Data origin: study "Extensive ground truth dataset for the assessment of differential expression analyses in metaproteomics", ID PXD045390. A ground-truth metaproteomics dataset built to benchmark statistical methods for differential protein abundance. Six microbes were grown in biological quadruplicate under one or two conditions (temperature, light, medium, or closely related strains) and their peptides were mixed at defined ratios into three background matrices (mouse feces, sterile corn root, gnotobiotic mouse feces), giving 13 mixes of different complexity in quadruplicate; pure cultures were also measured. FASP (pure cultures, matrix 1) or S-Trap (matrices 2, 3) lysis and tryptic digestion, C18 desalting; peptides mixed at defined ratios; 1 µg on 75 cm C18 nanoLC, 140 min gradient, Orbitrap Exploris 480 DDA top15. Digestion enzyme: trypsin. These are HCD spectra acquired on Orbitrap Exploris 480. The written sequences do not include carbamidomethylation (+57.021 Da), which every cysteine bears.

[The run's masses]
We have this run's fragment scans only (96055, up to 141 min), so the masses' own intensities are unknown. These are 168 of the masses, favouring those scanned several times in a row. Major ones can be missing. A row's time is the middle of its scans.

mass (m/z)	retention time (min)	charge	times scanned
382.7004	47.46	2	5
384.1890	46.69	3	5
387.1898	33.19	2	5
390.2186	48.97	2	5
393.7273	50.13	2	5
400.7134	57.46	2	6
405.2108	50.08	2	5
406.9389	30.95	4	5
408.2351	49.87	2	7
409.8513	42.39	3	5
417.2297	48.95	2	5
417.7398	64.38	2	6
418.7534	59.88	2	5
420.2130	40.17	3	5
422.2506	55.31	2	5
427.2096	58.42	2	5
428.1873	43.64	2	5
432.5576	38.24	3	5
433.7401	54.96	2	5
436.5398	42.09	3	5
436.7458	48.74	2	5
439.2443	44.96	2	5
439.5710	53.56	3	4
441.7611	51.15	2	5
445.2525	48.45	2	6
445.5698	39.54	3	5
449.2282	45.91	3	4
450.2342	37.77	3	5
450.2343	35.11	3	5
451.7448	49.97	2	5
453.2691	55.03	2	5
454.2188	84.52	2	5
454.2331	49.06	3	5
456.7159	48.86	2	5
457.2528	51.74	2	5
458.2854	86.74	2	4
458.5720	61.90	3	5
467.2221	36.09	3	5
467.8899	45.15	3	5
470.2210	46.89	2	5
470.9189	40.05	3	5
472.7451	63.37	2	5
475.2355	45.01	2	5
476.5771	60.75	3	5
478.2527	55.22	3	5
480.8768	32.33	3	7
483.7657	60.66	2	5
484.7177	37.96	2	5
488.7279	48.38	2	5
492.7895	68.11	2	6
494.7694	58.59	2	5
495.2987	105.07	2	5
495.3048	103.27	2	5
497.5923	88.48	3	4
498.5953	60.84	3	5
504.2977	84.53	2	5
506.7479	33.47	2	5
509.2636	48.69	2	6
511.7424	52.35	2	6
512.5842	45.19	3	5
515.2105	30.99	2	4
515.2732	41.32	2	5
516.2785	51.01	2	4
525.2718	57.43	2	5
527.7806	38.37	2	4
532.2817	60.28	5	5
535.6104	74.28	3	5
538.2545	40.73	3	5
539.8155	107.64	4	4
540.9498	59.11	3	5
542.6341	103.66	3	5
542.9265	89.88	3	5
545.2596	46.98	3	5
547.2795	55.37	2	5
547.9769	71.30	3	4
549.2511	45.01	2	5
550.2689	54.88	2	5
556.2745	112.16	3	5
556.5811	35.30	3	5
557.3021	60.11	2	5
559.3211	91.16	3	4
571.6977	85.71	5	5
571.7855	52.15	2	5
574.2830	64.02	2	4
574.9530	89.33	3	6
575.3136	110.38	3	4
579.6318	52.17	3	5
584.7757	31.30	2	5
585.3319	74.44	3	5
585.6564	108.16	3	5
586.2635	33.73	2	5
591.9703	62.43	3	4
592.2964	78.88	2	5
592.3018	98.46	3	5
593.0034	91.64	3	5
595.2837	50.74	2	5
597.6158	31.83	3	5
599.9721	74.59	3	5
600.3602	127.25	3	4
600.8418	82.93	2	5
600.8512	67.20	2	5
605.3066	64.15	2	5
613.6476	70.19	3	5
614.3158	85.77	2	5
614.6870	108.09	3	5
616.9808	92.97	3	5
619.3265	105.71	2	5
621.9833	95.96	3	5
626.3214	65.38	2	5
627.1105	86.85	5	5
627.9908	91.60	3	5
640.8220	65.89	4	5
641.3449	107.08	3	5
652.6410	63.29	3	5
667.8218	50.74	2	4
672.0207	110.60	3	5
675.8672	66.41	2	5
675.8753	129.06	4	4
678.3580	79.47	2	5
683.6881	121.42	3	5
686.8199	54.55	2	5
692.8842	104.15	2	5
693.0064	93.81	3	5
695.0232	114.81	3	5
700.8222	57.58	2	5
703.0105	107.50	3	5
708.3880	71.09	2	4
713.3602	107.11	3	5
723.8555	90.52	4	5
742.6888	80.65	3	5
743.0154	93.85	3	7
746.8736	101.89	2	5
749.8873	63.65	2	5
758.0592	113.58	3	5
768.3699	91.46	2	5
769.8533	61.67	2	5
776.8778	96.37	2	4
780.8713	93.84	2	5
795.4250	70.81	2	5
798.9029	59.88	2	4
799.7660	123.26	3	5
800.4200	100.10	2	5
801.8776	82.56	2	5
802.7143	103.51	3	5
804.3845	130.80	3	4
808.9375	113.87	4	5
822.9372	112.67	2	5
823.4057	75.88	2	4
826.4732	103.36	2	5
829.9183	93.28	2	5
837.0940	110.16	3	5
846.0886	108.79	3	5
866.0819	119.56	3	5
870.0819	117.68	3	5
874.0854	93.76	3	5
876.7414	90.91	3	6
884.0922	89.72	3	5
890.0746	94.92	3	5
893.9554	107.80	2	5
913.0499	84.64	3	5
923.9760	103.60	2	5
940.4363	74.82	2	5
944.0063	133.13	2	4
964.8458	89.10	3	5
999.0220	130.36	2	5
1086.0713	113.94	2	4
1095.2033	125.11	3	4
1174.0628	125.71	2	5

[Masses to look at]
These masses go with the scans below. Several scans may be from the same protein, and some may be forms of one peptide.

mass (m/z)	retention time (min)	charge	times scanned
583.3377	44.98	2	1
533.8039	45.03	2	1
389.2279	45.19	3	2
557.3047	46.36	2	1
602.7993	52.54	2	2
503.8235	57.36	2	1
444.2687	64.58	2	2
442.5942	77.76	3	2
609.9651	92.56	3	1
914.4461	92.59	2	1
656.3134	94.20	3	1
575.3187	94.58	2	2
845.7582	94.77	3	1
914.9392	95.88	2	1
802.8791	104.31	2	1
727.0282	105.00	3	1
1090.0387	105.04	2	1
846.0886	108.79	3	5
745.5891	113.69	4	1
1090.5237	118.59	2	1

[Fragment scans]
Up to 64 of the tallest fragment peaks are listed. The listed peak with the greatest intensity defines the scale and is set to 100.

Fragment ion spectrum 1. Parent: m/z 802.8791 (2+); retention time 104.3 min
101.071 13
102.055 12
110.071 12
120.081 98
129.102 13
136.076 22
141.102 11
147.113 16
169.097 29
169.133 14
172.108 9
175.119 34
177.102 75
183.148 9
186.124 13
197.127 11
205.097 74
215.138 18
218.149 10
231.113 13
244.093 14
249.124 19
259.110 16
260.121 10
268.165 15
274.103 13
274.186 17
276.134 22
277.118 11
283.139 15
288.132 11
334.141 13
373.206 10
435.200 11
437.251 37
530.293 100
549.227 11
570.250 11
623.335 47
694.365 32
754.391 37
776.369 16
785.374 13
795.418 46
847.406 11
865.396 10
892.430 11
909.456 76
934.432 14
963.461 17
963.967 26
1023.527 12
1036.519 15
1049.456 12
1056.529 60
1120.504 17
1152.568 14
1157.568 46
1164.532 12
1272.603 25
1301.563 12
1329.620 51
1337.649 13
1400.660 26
Best hit: GFAGDTFNTAWYVR
Match probability: 99%
Other contenders: none in contention
Source protein: 2-dehydro-3-deoxygluconokinase (kdgK, Q1MDE1, Rhizobium johnstonii)
Assigned peaks:
Imm-F: 120.081
y7: 909.456
a2: 177.102
b2: 205.097
y8: 1056.529
y11: 1329.620
y4: 623.335
y9: 1157.568
y6: 795.418
y3: 437.251
y1: 175.119
y5: 694.365
y12: 1400.660
y10: 1272.603
b3: 276.134
Imm-Y: 136.076
int TF: 249.124
y2: 274.186
int AGD: 244.093
int GDT: 274.103
int TF-H2O: 231.113
b6: 549.227
y7-NH3: 892.430

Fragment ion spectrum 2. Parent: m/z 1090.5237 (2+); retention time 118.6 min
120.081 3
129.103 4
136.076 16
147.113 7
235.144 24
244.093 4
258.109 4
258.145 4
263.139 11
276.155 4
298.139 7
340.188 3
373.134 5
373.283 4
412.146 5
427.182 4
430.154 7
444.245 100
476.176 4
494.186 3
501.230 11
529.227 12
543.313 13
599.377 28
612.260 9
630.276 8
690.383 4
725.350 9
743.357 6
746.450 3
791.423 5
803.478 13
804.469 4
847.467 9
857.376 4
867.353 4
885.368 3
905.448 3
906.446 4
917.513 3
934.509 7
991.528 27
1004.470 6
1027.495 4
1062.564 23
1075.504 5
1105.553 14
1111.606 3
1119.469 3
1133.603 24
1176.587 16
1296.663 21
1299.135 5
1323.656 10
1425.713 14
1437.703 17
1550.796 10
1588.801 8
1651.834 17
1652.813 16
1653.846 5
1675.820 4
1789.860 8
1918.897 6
Best hit: N[+0.9840]GAEGVTLNFAGEQTFVPAEK
Match probability: 99%
Other contenders: none in contention
Source protein: 2-dehydro-3-deoxygluconokinase (kdgK, Q1MDE1, Rhizobium johnstonii)
Assigned peaks:
y4: 444.245
y15: 1651.834
y13: 1437.703
y11: 1176.587
y10: 1105.553
y5: 543.313
b6: 529.227
a6: 501.230
y12: 1323.656
y14: 1550.796
b8-H2O: 725.350
b7-H2O: 612.260
b7: 630.276
b5: 430.154
y1: 147.113
int PAE: 298.139
b8: 743.357
b10: 1004.470
b5-H2O: 412.146
y7: 791.423
b4: 373.134
b11: 1075.504
b3: 244.093
y2: 276.155
y1-H2O: 129.103
y6: 690.383
int EQ: 258.109
y2-H2O: 258.145
Imm-F: 120.081

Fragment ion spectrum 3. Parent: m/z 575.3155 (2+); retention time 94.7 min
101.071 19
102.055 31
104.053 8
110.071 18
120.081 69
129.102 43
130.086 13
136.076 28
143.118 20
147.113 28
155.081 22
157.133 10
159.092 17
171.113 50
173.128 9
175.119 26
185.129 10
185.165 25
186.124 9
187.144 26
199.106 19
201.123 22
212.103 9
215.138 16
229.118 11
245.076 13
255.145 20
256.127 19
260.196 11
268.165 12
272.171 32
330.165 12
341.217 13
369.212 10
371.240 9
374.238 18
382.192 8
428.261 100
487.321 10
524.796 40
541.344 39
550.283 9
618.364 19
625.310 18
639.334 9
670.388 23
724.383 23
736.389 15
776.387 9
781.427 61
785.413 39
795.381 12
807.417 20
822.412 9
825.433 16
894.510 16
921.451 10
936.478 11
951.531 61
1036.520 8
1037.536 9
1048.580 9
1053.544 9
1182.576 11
Best hit: TPGLYMINLK
Match probability: 90%
Other contenders: none in contention
Source protein: 2-dehydro-3-deoxygluconokinase (kdgK, Q1MDE1, Rhizobium johnstonii)
Assigned peaks:
y8: 951.531
y6: 781.427
a2: 171.113
y1-H2O: 129.102
y9^2: 524.796
y1: 147.113
Imm-Y: 136.076
b3: 256.127
b2: 199.106
y5: 618.364
y3: 374.238
y7: 894.510
a4: 341.217
y1-NH3: 130.086
int PGL: 268.165
y2: 260.196
y4: 487.321
b4: 369.212
y9: 1048.580
b7: 776.387
Imm-M: 104.053

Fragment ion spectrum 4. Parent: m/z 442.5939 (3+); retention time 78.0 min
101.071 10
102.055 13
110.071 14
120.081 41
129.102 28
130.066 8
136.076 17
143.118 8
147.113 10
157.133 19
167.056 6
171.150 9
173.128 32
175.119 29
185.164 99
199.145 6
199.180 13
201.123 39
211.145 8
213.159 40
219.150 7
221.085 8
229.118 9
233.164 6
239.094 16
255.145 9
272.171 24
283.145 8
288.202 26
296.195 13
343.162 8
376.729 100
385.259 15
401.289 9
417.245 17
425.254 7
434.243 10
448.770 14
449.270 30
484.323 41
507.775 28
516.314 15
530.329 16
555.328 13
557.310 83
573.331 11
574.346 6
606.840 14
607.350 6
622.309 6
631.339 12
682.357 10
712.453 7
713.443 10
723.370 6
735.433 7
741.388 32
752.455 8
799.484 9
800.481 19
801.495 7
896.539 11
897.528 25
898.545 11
Best hit: LVVFDPNIRPR
Match probability: 99%
Other contenders: none in contention
Source protein: 2-dehydro-3-deoxygluconokinase (kdgK, Q1MDE1, Rhizobium johnstonii)
Assigned peaks:
y6^2: 376.729
a2: 185.164
y9^2: 557.310
Imm-F: 120.081
b2: 213.159
y1: 175.119
y8^2: 507.775
y2: 272.171
y10^2: 606.840
y7^2: 434.243
y2-NH3: 255.145
int VV-CO: 171.150
y6: 752.455
int VV: 199.145

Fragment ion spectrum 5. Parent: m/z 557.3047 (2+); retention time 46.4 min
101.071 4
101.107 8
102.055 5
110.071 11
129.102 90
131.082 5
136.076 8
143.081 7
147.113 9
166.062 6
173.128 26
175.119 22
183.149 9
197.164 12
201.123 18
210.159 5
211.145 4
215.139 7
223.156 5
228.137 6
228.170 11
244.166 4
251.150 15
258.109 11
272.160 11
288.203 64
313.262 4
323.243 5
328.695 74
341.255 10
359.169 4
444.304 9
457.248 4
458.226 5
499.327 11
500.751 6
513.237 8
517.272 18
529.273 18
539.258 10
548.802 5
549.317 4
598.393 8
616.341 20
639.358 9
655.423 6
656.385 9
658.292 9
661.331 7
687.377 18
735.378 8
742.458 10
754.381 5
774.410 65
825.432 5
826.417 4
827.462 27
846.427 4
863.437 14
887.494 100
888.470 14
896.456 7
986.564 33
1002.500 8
Best hit: SLAADPDRLR
Match probability: 99%
Other contenders: none in contention
Source protein: 2-dehydro-3-deoxygluconokinase (kdgK, Q1MDE1, Rhizobium johnstonii)
Assigned peaks:
y5^2: 328.695
y2: 288.203
a2: 173.128
y1: 175.119
b2: 201.123
b3: 272.160
int AAD: 258.109
y5-NH3: 639.358
y3: 444.304
y5: 656.385
y8-NH3: 896.456
y6-NH3: 754.381
b5: 458.226
y8^2: 457.248
a3: 244.166
Probable co-eluting peptide: KVISAVGGDIR [z=2] - b2 228.170, b3 341.255, b5 499.327, y5 517.272, b6 598.393, y6 616.341, y7 687.377, y8 774.410, b9 827.462, y9 887.494, y10 986.564

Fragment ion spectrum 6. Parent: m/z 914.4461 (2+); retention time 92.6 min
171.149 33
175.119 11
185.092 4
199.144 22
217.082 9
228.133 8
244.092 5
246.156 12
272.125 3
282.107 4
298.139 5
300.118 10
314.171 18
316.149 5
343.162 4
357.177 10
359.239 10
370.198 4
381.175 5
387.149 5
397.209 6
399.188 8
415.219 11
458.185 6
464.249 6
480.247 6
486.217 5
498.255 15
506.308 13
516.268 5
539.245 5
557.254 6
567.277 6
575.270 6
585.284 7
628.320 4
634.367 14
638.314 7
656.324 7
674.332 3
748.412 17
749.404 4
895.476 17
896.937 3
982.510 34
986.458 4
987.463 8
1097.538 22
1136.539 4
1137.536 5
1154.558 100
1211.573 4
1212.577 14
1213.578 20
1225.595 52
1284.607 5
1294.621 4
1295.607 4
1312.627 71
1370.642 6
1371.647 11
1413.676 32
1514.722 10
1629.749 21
Best hit: VVDTTSAGDSFNGAFLAR
Match probability: 99%
Other contenders: none in contention
Source protein: 2-dehydro-3-deoxygluconokinase (kdgK, Q1MDE1, Rhizobium johnstonii)
Assigned peaks:
y11: 1154.558
y13: 1312.627
y12: 1225.595
y9: 982.510
a2: 171.149
y14: 1413.676
b2: 199.144
y10: 1097.538
y16: 1629.749
b3: 314.171
y8: 895.476
y7: 748.412
b5-H2O: 498.255
y6: 634.367
y4: 506.308
y2: 246.156
y1: 175.119
b4: 415.219
y3: 359.239
y15: 1514.722
int DT: 217.082
b6-H2O: 585.284
b7-H2O: 656.324
b4-H2O: 397.209
int VDT-H2O: 298.139
int VDT: 316.149
int AGD: 244.092
y11-NH3: 1137.536
b5: 516.268
y13-NH3: 1295.607
y13-H2O: 1294.621
y11-H2O: 1136.539
b7: 674.332
Probable co-eluting peptide: LNEVSAPQPFDYPYGK [z=2] - b2 228.133, b3 357.177, y4 464.249, y8 986.458, y10 1211.573

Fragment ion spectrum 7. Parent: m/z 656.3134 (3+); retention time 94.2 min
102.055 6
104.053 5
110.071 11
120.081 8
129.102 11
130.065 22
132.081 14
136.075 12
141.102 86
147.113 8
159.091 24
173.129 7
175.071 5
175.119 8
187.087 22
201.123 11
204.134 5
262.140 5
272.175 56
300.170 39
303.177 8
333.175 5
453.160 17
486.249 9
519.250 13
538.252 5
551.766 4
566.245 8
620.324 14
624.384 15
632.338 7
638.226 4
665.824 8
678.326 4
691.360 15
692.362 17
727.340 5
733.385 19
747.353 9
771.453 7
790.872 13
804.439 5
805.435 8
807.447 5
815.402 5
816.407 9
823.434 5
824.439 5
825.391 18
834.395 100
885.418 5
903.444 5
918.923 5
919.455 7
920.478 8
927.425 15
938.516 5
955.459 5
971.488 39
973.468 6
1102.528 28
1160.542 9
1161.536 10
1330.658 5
Best hit: LWSSYDIMHTTISEGAR
Match probability: 99%
Other contenders: none in contention
Source protein: 2-dehydro-3-deoxygluconokinase (kdgK, Q1MDE1, Rhizobium johnstonii)
Assigned peaks:
y15^2: 834.395
a2: 272.175
y9: 971.488
b2: 300.170
y10: 1102.528
Imm-W: 159.091
y7: 733.385
y15-H2O^2: 825.391
int SSYD: 453.160
y16^2: 927.425
y5: 519.250
y14^2: 790.872
Imm-Y: 136.075
int IS: 201.123
Imm-H: 110.071
y9^2: 486.249
y13^2: 747.353
y12^2: 665.824
y1: 175.119
y3: 303.177
y6: 632.338
int IS-CO: 173.129
Imm-E: 102.055
y12: 1330.658
Imm-M: 104.053
int SS: 175.071
y16-NH3^2: 918.923
y10^2: 551.766
Probable co-eluting peptide: ASTLHSFASAADLASSLADK [z=3] - y1 147.113, y2 262.140, y3 333.175, y6 620.324, y7 691.360, y8 804.439, b8 815.402, b10 973.468

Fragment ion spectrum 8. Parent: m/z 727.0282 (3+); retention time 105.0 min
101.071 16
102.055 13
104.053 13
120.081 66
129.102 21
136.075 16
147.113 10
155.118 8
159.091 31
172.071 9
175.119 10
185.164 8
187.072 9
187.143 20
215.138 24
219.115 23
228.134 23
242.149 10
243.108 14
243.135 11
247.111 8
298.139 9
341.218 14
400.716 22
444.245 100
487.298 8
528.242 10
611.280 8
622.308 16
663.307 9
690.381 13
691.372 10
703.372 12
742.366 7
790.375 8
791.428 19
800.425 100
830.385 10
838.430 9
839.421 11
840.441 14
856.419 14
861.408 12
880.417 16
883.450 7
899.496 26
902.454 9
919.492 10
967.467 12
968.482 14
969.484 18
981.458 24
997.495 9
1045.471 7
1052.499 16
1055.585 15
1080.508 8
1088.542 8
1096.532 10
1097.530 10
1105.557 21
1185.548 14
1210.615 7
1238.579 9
Compared with scan 2, the neutral mass is about 0.97 Da lighter. Recurring here: scan 2's y1, y4, y6, y7 and y10.
Best hit: NGAEGVTLNFAGEQTFVPAEK
Match probability: 99%
Other contenders: none in contention
Source protein: 2-dehydro-3-deoxygluconokinase (kdgK, Q1MDE1, Rhizobium johnstonii)
Assigned peaks:
y4: 444.245
Imm-F: 120.081
y10: 1105.557
y1-H2O: 129.102
y7: 791.428
Imm-Q: 101.071
b9: 856.419
b3: 243.108
Imm-E: 102.055
y6: 690.381
y1: 147.113
b6: 528.242
y8: 919.492
b2: 172.071
int PAE: 298.139
y8-NH3: 902.454
b7-H2O: 611.280
b8: 742.366

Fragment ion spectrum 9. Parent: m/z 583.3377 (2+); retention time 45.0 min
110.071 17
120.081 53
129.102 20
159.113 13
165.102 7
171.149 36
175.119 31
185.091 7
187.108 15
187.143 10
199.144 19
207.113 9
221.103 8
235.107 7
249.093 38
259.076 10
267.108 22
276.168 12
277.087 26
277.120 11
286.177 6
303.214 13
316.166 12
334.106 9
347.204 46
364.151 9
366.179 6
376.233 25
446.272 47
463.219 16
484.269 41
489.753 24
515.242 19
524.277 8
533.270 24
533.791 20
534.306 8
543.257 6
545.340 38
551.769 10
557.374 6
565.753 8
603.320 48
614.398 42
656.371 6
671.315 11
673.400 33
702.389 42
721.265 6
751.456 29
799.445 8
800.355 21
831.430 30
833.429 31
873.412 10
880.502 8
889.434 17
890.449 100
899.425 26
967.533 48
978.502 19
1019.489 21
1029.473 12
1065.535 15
Best hit: VVSEHGALVVR
Match probability: 99%
Other contenders: none in contention
Source protein: 2-dehydro-3-deoxygluconokinase (kdgK, Q1MDE1, Rhizobium johnstonii)
Assigned peaks:
y9: 967.533
y6: 614.398
y9^2: 484.269
a2: 171.149
y1: 175.119
y7: 751.456
y7^2: 376.233
b2: 199.144
Imm-H: 110.071
y8: 880.502
b3: 286.177
y5: 557.374
Probable co-eluting peptide: M[+15.9949]EGCQVVATR [z=2] - y2 276.168, b2 277.087, b3 334.106, y3 347.204, y4 446.272, y5 545.340, y6 673.400, b6 721.265, y7 833.429, y8 890.449, y9 1019.489

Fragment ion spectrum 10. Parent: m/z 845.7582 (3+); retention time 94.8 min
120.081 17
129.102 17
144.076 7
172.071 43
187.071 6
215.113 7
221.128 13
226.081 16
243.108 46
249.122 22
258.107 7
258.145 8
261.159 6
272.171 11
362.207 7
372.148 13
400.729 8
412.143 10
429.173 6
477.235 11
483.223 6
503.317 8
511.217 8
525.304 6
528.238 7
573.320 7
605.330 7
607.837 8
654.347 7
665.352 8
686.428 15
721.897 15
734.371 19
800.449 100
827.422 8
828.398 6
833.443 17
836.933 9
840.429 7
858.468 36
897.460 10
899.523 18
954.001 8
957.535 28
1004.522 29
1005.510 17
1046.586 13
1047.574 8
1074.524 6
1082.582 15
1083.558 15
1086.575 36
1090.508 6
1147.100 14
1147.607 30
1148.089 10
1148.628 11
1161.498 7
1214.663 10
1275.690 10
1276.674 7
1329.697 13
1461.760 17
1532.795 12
Relative to scan 8, this peptide measures about 356.19 Da heavier. Recurring here: that scan's b2, b3 and b6. Moved by the same mass: scan 8's y4 to 800.449 (y7 here), y6 to 1046.586 (y9 here), y8 to 1275.690 (y11 here), y10 to 1461.760 (y13 here).
Best hit: NGAEGVTLNFAGEQTFVPAEKVEK
Match probability: 99%
Other contenders: none in contention
Source protein: 2-dehydro-3-deoxygluconokinase (kdgK, Q1MDE1, Rhizobium johnstonii)
Assigned peaks:
y7: 800.449
b3: 243.108
b2: 172.071
y21^2 isotope: 1147.607
y18^2: 1004.522
y8: 899.523
y13: 1461.760
Imm-F: 120.081
y1-H2O: 129.102
b3-NH3: 226.081
y20^2: 1082.582
y21^2: 1147.100
b4: 372.148
y9: 1046.586
y14: 1532.795
b5-NH3: 412.143
y16^2: 897.460
y11: 1275.690
b6-NH3: 511.217
y17^2: 954.001
y4: 503.317
y7^2: 400.729
y2-H2O: 258.145
a2: 144.076
b6: 528.238
a3: 215.113
int EQ: 258.107
int PAEKVE: 654.347
y15^2: 840.429
int PAEKV: 525.304
int EG: 187.071
b5: 429.173
b11: 1074.524
Probable co-eluting peptide: TFLDKEVGDLSTLPR [z=2] - b2 249.122, y2 272.171, b3 362.207, b4 477.235, b5 605.330, b6 734.371, b7 833.443, y8 858.468, y9 957.535, y10 1086.575, y12 1329.697

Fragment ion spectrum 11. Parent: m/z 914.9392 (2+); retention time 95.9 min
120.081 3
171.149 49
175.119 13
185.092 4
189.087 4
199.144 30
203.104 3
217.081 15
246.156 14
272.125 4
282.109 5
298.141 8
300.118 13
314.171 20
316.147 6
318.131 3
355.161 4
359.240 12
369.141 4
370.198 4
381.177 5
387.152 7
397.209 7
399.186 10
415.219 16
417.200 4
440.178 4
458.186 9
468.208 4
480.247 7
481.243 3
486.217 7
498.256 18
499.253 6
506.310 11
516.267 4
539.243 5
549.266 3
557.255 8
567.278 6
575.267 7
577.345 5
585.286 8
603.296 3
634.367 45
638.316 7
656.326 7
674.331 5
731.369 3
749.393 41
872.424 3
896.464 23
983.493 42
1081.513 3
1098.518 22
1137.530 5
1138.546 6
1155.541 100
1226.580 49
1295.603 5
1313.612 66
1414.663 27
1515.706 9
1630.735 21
Relative to scan 6, the neutral mass is about 0.99 Da heavier. The peaks in common include that scan's b4, b5, b7, y1, y2, y3, y4 and y6. Moved by the same mass: scan 6's y7 to 749.393, y8 to 896.464, y9 to 983.493, y10 to 1098.518, y11 to 1155.541.
Best hit: VVDTTSAGDSFN[+0.9840]GAFLAR
Match probability: 99%
Other contenders: none in contention
Source protein: 2-dehydro-3-deoxygluconokinase (kdgK, Q1MDE1, Rhizobium johnstonii)
Assigned peaks:
y11: 1155.541
y13: 1313.612
y12: 1226.580
a2: 171.149
y6: 634.367
y9: 983.493
y7: 749.393
b2: 199.144
y14: 1414.663
y8: 896.464
y10: 1098.518
y16: 1630.735
b3: 314.171
b5-H2O: 498.256
b4: 415.219
int DT: 217.081
y2: 246.156
int DTT-H2O: 300.118
y1: 175.119
y3: 359.240
y4: 506.310
y15: 1515.706
b6-H2O: 585.286
int VDT-H2O: 298.141
b7-H2O: 656.326
b4-H2O: 397.209
int VDT: 316.147
y13-H2O: 1295.603
b7: 674.331
y11-H2O: 1137.530
y5: 577.345
int TT-H2O: 185.092
b5: 516.267
int VDTT: 417.200
int TS: 189.087
int DTT: 318.131
b6: 603.296
Imm-F: 120.081
int TT: 203.104

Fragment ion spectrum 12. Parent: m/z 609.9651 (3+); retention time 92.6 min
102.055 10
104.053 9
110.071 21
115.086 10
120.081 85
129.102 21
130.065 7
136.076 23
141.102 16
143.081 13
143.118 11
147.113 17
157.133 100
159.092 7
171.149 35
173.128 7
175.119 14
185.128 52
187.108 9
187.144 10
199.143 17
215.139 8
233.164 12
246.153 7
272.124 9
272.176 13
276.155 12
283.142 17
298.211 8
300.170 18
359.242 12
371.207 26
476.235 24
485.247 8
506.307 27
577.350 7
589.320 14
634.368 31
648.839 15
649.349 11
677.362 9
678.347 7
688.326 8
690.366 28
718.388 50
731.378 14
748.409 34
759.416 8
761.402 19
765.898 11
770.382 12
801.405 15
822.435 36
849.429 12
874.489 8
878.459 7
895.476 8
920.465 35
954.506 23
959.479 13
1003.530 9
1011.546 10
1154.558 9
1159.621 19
Same neutral mass as scan 6, in a different charge state and at about the same time. Recurring here: scan 6's y1, y2, y3, y4, y6, y7, y8 and y11.
Best hit: VVDTTSAGDSFNGAFLAR
Match probability: 99%
Other contenders: none in contention
Source protein: 2-dehydro-3-deoxygluconokinase (kdgK, Q1MDE1, Rhizobium johnstonii)
Assigned peaks:
Imm-F: 120.081
a2: 171.149
y7: 748.409
y6: 634.368
y4: 506.307
b2: 199.143
y7-NH3: 731.378
y1: 175.119
y3: 359.242
y11: 1154.558
y8: 895.476
y5: 577.350
y8-NH3: 878.459
y2: 246.153
Probable co-eluting peptide: ALLAYHGVELATIAEEK [z=3] - y1 147.113, b2 185.128, y2 276.155, b3 298.211, y4 476.235, y5 589.320, y6 690.366, y7 761.402, y8 874.489, b9 954.506, y9 1003.530, y11 1159.621

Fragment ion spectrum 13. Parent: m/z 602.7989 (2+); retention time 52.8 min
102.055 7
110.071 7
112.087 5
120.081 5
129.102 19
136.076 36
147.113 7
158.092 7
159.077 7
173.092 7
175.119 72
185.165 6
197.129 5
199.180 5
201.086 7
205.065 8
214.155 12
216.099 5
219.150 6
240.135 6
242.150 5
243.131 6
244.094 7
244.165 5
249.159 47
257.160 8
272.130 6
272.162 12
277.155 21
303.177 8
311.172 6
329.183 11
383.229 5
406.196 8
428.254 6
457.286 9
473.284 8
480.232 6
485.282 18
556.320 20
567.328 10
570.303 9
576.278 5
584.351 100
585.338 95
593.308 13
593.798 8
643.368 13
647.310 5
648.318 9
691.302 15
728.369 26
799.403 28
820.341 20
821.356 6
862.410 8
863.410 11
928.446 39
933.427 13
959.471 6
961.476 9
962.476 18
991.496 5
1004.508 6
Best hit: YLEAGDAPAAAR
Match probability: 99%
Other contenders: none in contention
Source protein: 2-dehydro-3-deoxygluconokinase (kdgK, Q1MDE1, Rhizobium johnstonii)
Assigned peaks:
y1: 175.119
a2: 249.159
y10: 928.446
Imm-Y: 136.076
y9: 799.403
y8: 728.369
b2: 277.155
y6: 556.320
y5: 485.282
p-H2O^2: 593.798
b3: 406.196
y1-NH3: 158.092
int AGD: 244.094
Imm-E: 102.055
int APAA: 311.172
int APA: 240.135
Imm-R-NH3: 112.087

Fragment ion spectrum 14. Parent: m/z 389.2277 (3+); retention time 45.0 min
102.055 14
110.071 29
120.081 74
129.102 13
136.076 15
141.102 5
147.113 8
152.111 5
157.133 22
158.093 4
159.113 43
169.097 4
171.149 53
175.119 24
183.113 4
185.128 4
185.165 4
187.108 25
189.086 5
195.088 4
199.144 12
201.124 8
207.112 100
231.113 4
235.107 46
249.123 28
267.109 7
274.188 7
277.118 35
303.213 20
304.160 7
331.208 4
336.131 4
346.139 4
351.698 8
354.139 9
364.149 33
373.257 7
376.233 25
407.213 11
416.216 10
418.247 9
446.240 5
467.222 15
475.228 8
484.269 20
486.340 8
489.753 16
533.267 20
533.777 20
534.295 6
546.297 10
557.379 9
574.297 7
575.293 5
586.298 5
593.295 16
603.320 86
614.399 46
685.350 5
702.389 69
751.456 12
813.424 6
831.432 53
The same neutral mass as scan 9, in a different charge state and at about the same time. The peaks in common include that scan's b2, y1, y5, y6, y7, y7^2 and y9^2.
Best hit: VVSEHGALVVR
Match probability: 99%
Other contenders: none in contention
Source protein: 2-dehydro-3-deoxygluconokinase (kdgK, Q1MDE1, Rhizobium johnstonii)
Assigned peaks:
a2: 171.149
y6: 614.399
Imm-H: 110.071
y7^2: 376.233
y1: 175.119
y9^2: 484.269
Imm-E: 102.055
b2: 199.144
y7: 751.456
int SEH: 354.139
y5: 557.379
y4: 486.340
y3: 373.257
y2: 274.188
int SEH-H2O: 336.131
y1-NH3: 158.093
Probable co-eluting peptide: VSFEVGQDRK [z=3] - y1 147.113, b2 187.108, y2 303.213, y4 546.297, y5 603.320, y6 702.389, y7 831.432

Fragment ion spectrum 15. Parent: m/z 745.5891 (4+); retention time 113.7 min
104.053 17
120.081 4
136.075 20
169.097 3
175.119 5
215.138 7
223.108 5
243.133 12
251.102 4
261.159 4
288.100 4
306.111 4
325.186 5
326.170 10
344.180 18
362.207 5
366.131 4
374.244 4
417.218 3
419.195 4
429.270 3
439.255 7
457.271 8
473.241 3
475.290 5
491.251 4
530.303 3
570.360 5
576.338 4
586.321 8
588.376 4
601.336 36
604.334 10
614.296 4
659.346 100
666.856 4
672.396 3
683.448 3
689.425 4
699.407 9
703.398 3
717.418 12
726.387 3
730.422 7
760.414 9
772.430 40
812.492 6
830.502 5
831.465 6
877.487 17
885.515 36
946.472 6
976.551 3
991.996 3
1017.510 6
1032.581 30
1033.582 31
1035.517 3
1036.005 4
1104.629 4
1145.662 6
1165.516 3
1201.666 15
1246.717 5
Best hit: SSMLVMPSFDDEAAHFGDDSIEATIHR selected as M+1
Match probability: 50%
Other contenders: none in contention
Source protein: 2-dehydro-3-deoxygluconokinase (kdgK, Q1MDE1, Rhizobium johnstonii), if the peptide is right
Assigned peaks:
Imm-M: 104.053
y1: 175.119
b4: 419.195
b3-H2O: 288.100
Imm-F: 120.081
b3: 306.111
y21^2: 1165.516
y6: 726.387

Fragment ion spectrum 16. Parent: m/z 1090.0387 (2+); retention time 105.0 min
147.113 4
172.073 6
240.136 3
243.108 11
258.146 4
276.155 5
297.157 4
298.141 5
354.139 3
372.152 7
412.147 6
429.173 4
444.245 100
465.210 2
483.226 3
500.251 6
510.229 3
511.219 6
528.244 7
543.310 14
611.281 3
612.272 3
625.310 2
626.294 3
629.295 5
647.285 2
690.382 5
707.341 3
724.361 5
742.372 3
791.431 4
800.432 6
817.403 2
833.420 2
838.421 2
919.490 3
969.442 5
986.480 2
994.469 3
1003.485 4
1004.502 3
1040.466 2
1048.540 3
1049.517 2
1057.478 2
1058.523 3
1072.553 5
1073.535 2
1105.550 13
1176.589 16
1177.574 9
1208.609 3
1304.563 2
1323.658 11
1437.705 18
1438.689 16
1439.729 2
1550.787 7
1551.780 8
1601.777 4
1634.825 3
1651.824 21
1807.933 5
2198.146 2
Same neutral mass as scan 8, in a different charge state and at about the same time. Shared peaks include scan 8's b6, b8, y1, y4, y6, y7, y8 and y10.
Best hit: NGAEGVTLNFAGEQTFVPAEK
Match probability: 99%
Other contenders: none in contention
Source protein: 2-dehydro-3-deoxygluconokinase (kdgK, Q1MDE1, Rhizobium johnstonii)
Assigned peaks:
y4: 444.245
y15: 1651.824
y13: 1437.705
y11: 1176.589
y5: 543.310
y10: 1105.550
b3: 243.108
y12: 1323.658
y14 isotope: 1551.780
y14: 1550.787
b6: 528.244
b4: 372.152
b6-NH3: 511.219
b5-NH3: 412.147
b2: 172.073
int PAE: 298.141
b7: 629.295
y17: 1807.933
y6: 690.382
y2: 276.155
b8-H2O: 724.361
y2-H2O: 258.146
y7: 791.431
b10: 1003.485
b5: 429.173
y1: 147.113
y8: 919.490
b6-H2O: 510.229
b4-H2O: 354.139
b7-H2O: 611.281
y19^2: 1004.502
b8: 742.372
y9: 1048.540
y15-NH3: 1634.825

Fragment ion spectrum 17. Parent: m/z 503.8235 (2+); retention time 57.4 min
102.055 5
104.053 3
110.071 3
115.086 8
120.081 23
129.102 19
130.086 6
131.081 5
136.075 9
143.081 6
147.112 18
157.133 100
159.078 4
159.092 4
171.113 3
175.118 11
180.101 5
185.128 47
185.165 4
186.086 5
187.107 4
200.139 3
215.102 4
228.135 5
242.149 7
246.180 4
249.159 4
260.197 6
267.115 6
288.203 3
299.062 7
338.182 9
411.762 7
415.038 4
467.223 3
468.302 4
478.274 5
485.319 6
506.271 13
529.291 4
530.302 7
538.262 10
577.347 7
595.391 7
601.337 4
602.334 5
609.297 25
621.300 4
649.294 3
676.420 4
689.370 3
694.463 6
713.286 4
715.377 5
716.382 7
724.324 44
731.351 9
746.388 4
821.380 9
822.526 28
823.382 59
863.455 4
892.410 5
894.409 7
Best hit: ALGAVHIVVK
Match probability: 99%
Other contenders: none in contention
Source protein: 2-dehydro-3-deoxygluconokinase (kdgK, Q1MDE1, Rhizobium johnstonii)
Assigned peaks:
a2: 157.133
b2: 185.128
y8: 822.526
y1-H2O: 129.102
y1: 147.112
y5: 595.391
b3: 242.149
y8^2: 411.762
y1-NH3: 130.086
y6: 694.463
int GAV: 228.135
y2: 246.180
y9^2: 468.302
Imm-H: 110.071

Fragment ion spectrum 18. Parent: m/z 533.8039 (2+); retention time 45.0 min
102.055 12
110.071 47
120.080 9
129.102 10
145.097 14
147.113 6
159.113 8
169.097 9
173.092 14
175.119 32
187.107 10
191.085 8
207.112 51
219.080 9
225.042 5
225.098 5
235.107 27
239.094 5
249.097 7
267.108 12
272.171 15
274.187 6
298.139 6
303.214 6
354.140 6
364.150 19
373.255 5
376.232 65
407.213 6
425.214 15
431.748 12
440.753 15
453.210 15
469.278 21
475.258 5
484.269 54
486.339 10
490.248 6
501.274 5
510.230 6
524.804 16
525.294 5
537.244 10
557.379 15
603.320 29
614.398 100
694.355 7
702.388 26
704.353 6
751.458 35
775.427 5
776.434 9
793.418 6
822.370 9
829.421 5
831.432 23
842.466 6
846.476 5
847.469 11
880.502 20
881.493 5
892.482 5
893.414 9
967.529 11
Compared with scan 9, this peptide measures about 99.07 Da lighter. Shared peaks include scan 9's y1, y5, y6, y7, y7^2, y8, y9 and y9^2. Shifted by that mass: that scan's b3 to 187.107 (b2 here).
Best hit: VSEHGALVVR
Match probability: 99%
Other contenders: none in contention
Source protein: 2-dehydro-3-deoxygluconokinase (kdgK, Q1MDE1, Rhizobium johnstonii)
Assigned peaks:
y6: 614.398
y7^2: 376.232
y9^2: 484.269
Imm-H: 110.071
y7: 751.458
y1: 175.119
y8: 880.502
y5: 557.379
a4: 425.214
b4: 453.210
y8^2: 440.753
y8-H2O^2: 431.748
Imm-E: 102.055
int EH: 267.108
y9: 967.529
y4: 486.339
b2: 187.107
b2-H2O: 169.097
a2: 159.113
int EH-H2O: 249.097
b7: 694.355
int SEH: 354.140
b3-H2O: 298.139
b8: 793.418
y2: 274.187
b5: 510.230
p-NH3^2: 525.294
b9: 892.482
y3: 373.255

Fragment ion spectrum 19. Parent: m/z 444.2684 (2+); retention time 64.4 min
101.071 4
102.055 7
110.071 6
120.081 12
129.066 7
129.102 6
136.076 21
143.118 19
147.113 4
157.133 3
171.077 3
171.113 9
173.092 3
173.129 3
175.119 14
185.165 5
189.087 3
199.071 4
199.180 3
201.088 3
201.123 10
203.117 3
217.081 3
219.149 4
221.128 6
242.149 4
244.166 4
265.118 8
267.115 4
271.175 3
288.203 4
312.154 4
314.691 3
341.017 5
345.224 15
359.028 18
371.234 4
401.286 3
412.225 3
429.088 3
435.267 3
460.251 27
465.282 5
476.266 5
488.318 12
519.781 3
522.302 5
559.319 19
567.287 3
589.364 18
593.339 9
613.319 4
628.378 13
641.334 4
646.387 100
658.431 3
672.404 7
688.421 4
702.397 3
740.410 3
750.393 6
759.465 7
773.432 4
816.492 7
Best hit: AGIGTSLIR
Match probability: 99%
Other contenders: none in contention
Source protein: 2-dehydro-3-deoxygluconokinase (kdgK, Q1MDE1, Rhizobium johnstonii)
Assigned peaks:
y6: 646.387
y5: 589.364
y1: 175.119
y6-H2O: 628.378
y4: 488.318
y7: 759.465
b2: 129.066
y8: 816.492
b3: 242.149
a2: 101.071
y7-H2O^2: 371.234
y2: 288.203
y6-H2O^2: 314.691
y3: 401.286
y2-NH3: 271.175
p-H2O^2: 435.267

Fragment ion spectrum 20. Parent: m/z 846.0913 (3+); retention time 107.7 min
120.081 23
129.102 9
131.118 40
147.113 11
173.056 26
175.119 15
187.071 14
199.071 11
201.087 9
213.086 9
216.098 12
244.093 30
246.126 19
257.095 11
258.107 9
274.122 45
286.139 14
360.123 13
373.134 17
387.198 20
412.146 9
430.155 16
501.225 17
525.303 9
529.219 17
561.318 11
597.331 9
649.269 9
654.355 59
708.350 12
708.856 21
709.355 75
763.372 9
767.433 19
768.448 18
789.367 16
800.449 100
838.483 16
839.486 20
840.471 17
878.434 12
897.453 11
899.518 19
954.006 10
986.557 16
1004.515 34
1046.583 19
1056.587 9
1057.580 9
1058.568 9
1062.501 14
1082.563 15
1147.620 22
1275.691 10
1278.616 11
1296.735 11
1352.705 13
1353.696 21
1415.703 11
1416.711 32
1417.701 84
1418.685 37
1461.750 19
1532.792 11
Relative to scan 10, the neutral mass is about 1.00 Da heavier. The peaks in common include that scan's y9, y11, y13, y14, y16^2, y17^2, y18^2 and y20^2.
Best hit: N[+0.9840]GAEGVTLNFAGEQTFVPAEKVEK
Match probability: 98%
Other contenders: none in contention
Source protein: 2-dehydro-3-deoxygluconokinase (kdgK, Q1MDE1, Rhizobium johnstonii)
Assigned peaks:
y7: 800.449
y18^2: 1004.515
b3: 244.093
b2: 173.056
Imm-F: 120.081
y10: 1147.620
y8: 899.518
y13: 1461.750
y9: 1046.583
b4: 373.134
a6: 501.225
b6: 529.219
b5: 430.155
y20^2: 1082.563
int EGV: 286.139
a3: 216.098
y1: 147.113
y16^2: 897.453
y14: 1532.792
y11: 1275.691
y17^2: 954.006
b5-H2O: 412.146
int PAEKV: 525.303
int GAE: 258.107
y1-H2O: 129.102

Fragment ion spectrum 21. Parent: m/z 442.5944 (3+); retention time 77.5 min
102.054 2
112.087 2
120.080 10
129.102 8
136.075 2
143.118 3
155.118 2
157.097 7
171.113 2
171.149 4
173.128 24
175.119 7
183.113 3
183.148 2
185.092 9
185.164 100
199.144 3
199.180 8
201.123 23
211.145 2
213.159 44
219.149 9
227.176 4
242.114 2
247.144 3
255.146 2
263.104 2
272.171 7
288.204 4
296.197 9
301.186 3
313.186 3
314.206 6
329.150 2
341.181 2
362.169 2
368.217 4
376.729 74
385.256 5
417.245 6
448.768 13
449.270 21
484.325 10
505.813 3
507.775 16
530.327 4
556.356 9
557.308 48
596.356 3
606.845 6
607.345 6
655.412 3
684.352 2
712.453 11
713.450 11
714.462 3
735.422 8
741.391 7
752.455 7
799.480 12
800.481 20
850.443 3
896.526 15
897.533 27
Same precursor as scan 4 and at about the same time. The peaks in common include scan 4's b2, y1, y2, y6, y6^2, y8^2, y9^2 and y10^2.
Best hit: LVVFDPNIRPR
Match probability: 99%
Other contenders: none in contention
Source protein: 2-dehydro-3-deoxygluconokinase (kdgK, Q1MDE1, Rhizobium johnstonii)
Assigned peaks:
a2: 185.164
y6^2: 376.729
y9^2: 557.308
b2: 213.159
y8^2: 507.775
Imm-F: 120.080
int VF-CO: 219.149
y6-NH3: 735.422
y1: 175.119
y2: 272.171
y6: 752.455
y10^2 isotope: 607.345
y10^2: 606.845
int VV-CO: 171.149
y6-NH3^2: 368.217
int VF: 247.144
y7-NH3: 850.443
int VV: 199.144
int FD: 263.104
Imm-R-NH3: 112.087
y2-NH3: 255.146
int VFD: 362.169
Probable co-eluting peptide: LSLLPSGVVRPGK [z=3] - b2 201.123, y3 301.186, b3 314.206, y5 556.356, y8 799.480, y9 896.526

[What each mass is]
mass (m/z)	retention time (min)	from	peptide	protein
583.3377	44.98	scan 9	VVSEHGALVVR	kdgK
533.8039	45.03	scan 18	VSEHGALVVR	kdgK
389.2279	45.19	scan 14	VVSEHGALVVR	kdgK
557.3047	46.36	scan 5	SLAADPDRLR	kdgK
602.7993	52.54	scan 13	YLEAGDAPAAAR	kdgK
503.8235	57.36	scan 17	ALGAVHIVVK	kdgK
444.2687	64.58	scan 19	AGIGTSLIR	kdgK
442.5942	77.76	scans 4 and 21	LVVFDPNIRPR	kdgK
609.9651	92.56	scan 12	VVDTTSAGDSFNGAFLAR	kdgK
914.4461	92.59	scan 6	VVDTTSAGDSFNGAFLAR	kdgK
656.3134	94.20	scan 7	LWSSYDIMHTTISEGAR	kdgK
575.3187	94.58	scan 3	TPGLYMINLK	kdgK
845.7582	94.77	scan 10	NGAEGVTLNFAGEQTFVPAEKVEK	kdgK
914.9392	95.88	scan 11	VVDTTSAGDSFN[+0.9840]GAFLAR	kdgK
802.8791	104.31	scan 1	GFAGDTFNTAWYVR	kdgK
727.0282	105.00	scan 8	NGAEGVTLNFAGEQTFVPAEK	kdgK
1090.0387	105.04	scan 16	NGAEGVTLNFAGEQTFVPAEK	kdgK
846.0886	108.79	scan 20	N[+0.9840]GAEGVTLNFAGEQTFVPAEKVEK	kdgK
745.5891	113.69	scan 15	SSMLVMPSFDDEAAHFGDDSIEATIHR selected as M+1 (uncertain)	kdgK, if the peptide is right
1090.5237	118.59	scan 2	N[+0.9840]GAEGVTLNFAGEQTFVPAEK	kdgK

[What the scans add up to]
- Scans 1, 2, 3, 4, 5, 6, 7, 8, 9, 10, 11, 12, 13, 14, 16, 17, 18, 19, 20 and 21: 13 peptides of 2-dehydro-3-deoxygluconokinase (kdgK, Q1MDE1, Rhizobium johnstonii). These scans cover residues 26-39, 70-78, 84-93, 110-119, 159-186, 216-279 and 288-298 of its 306 residues. Scan 15 may belong here too.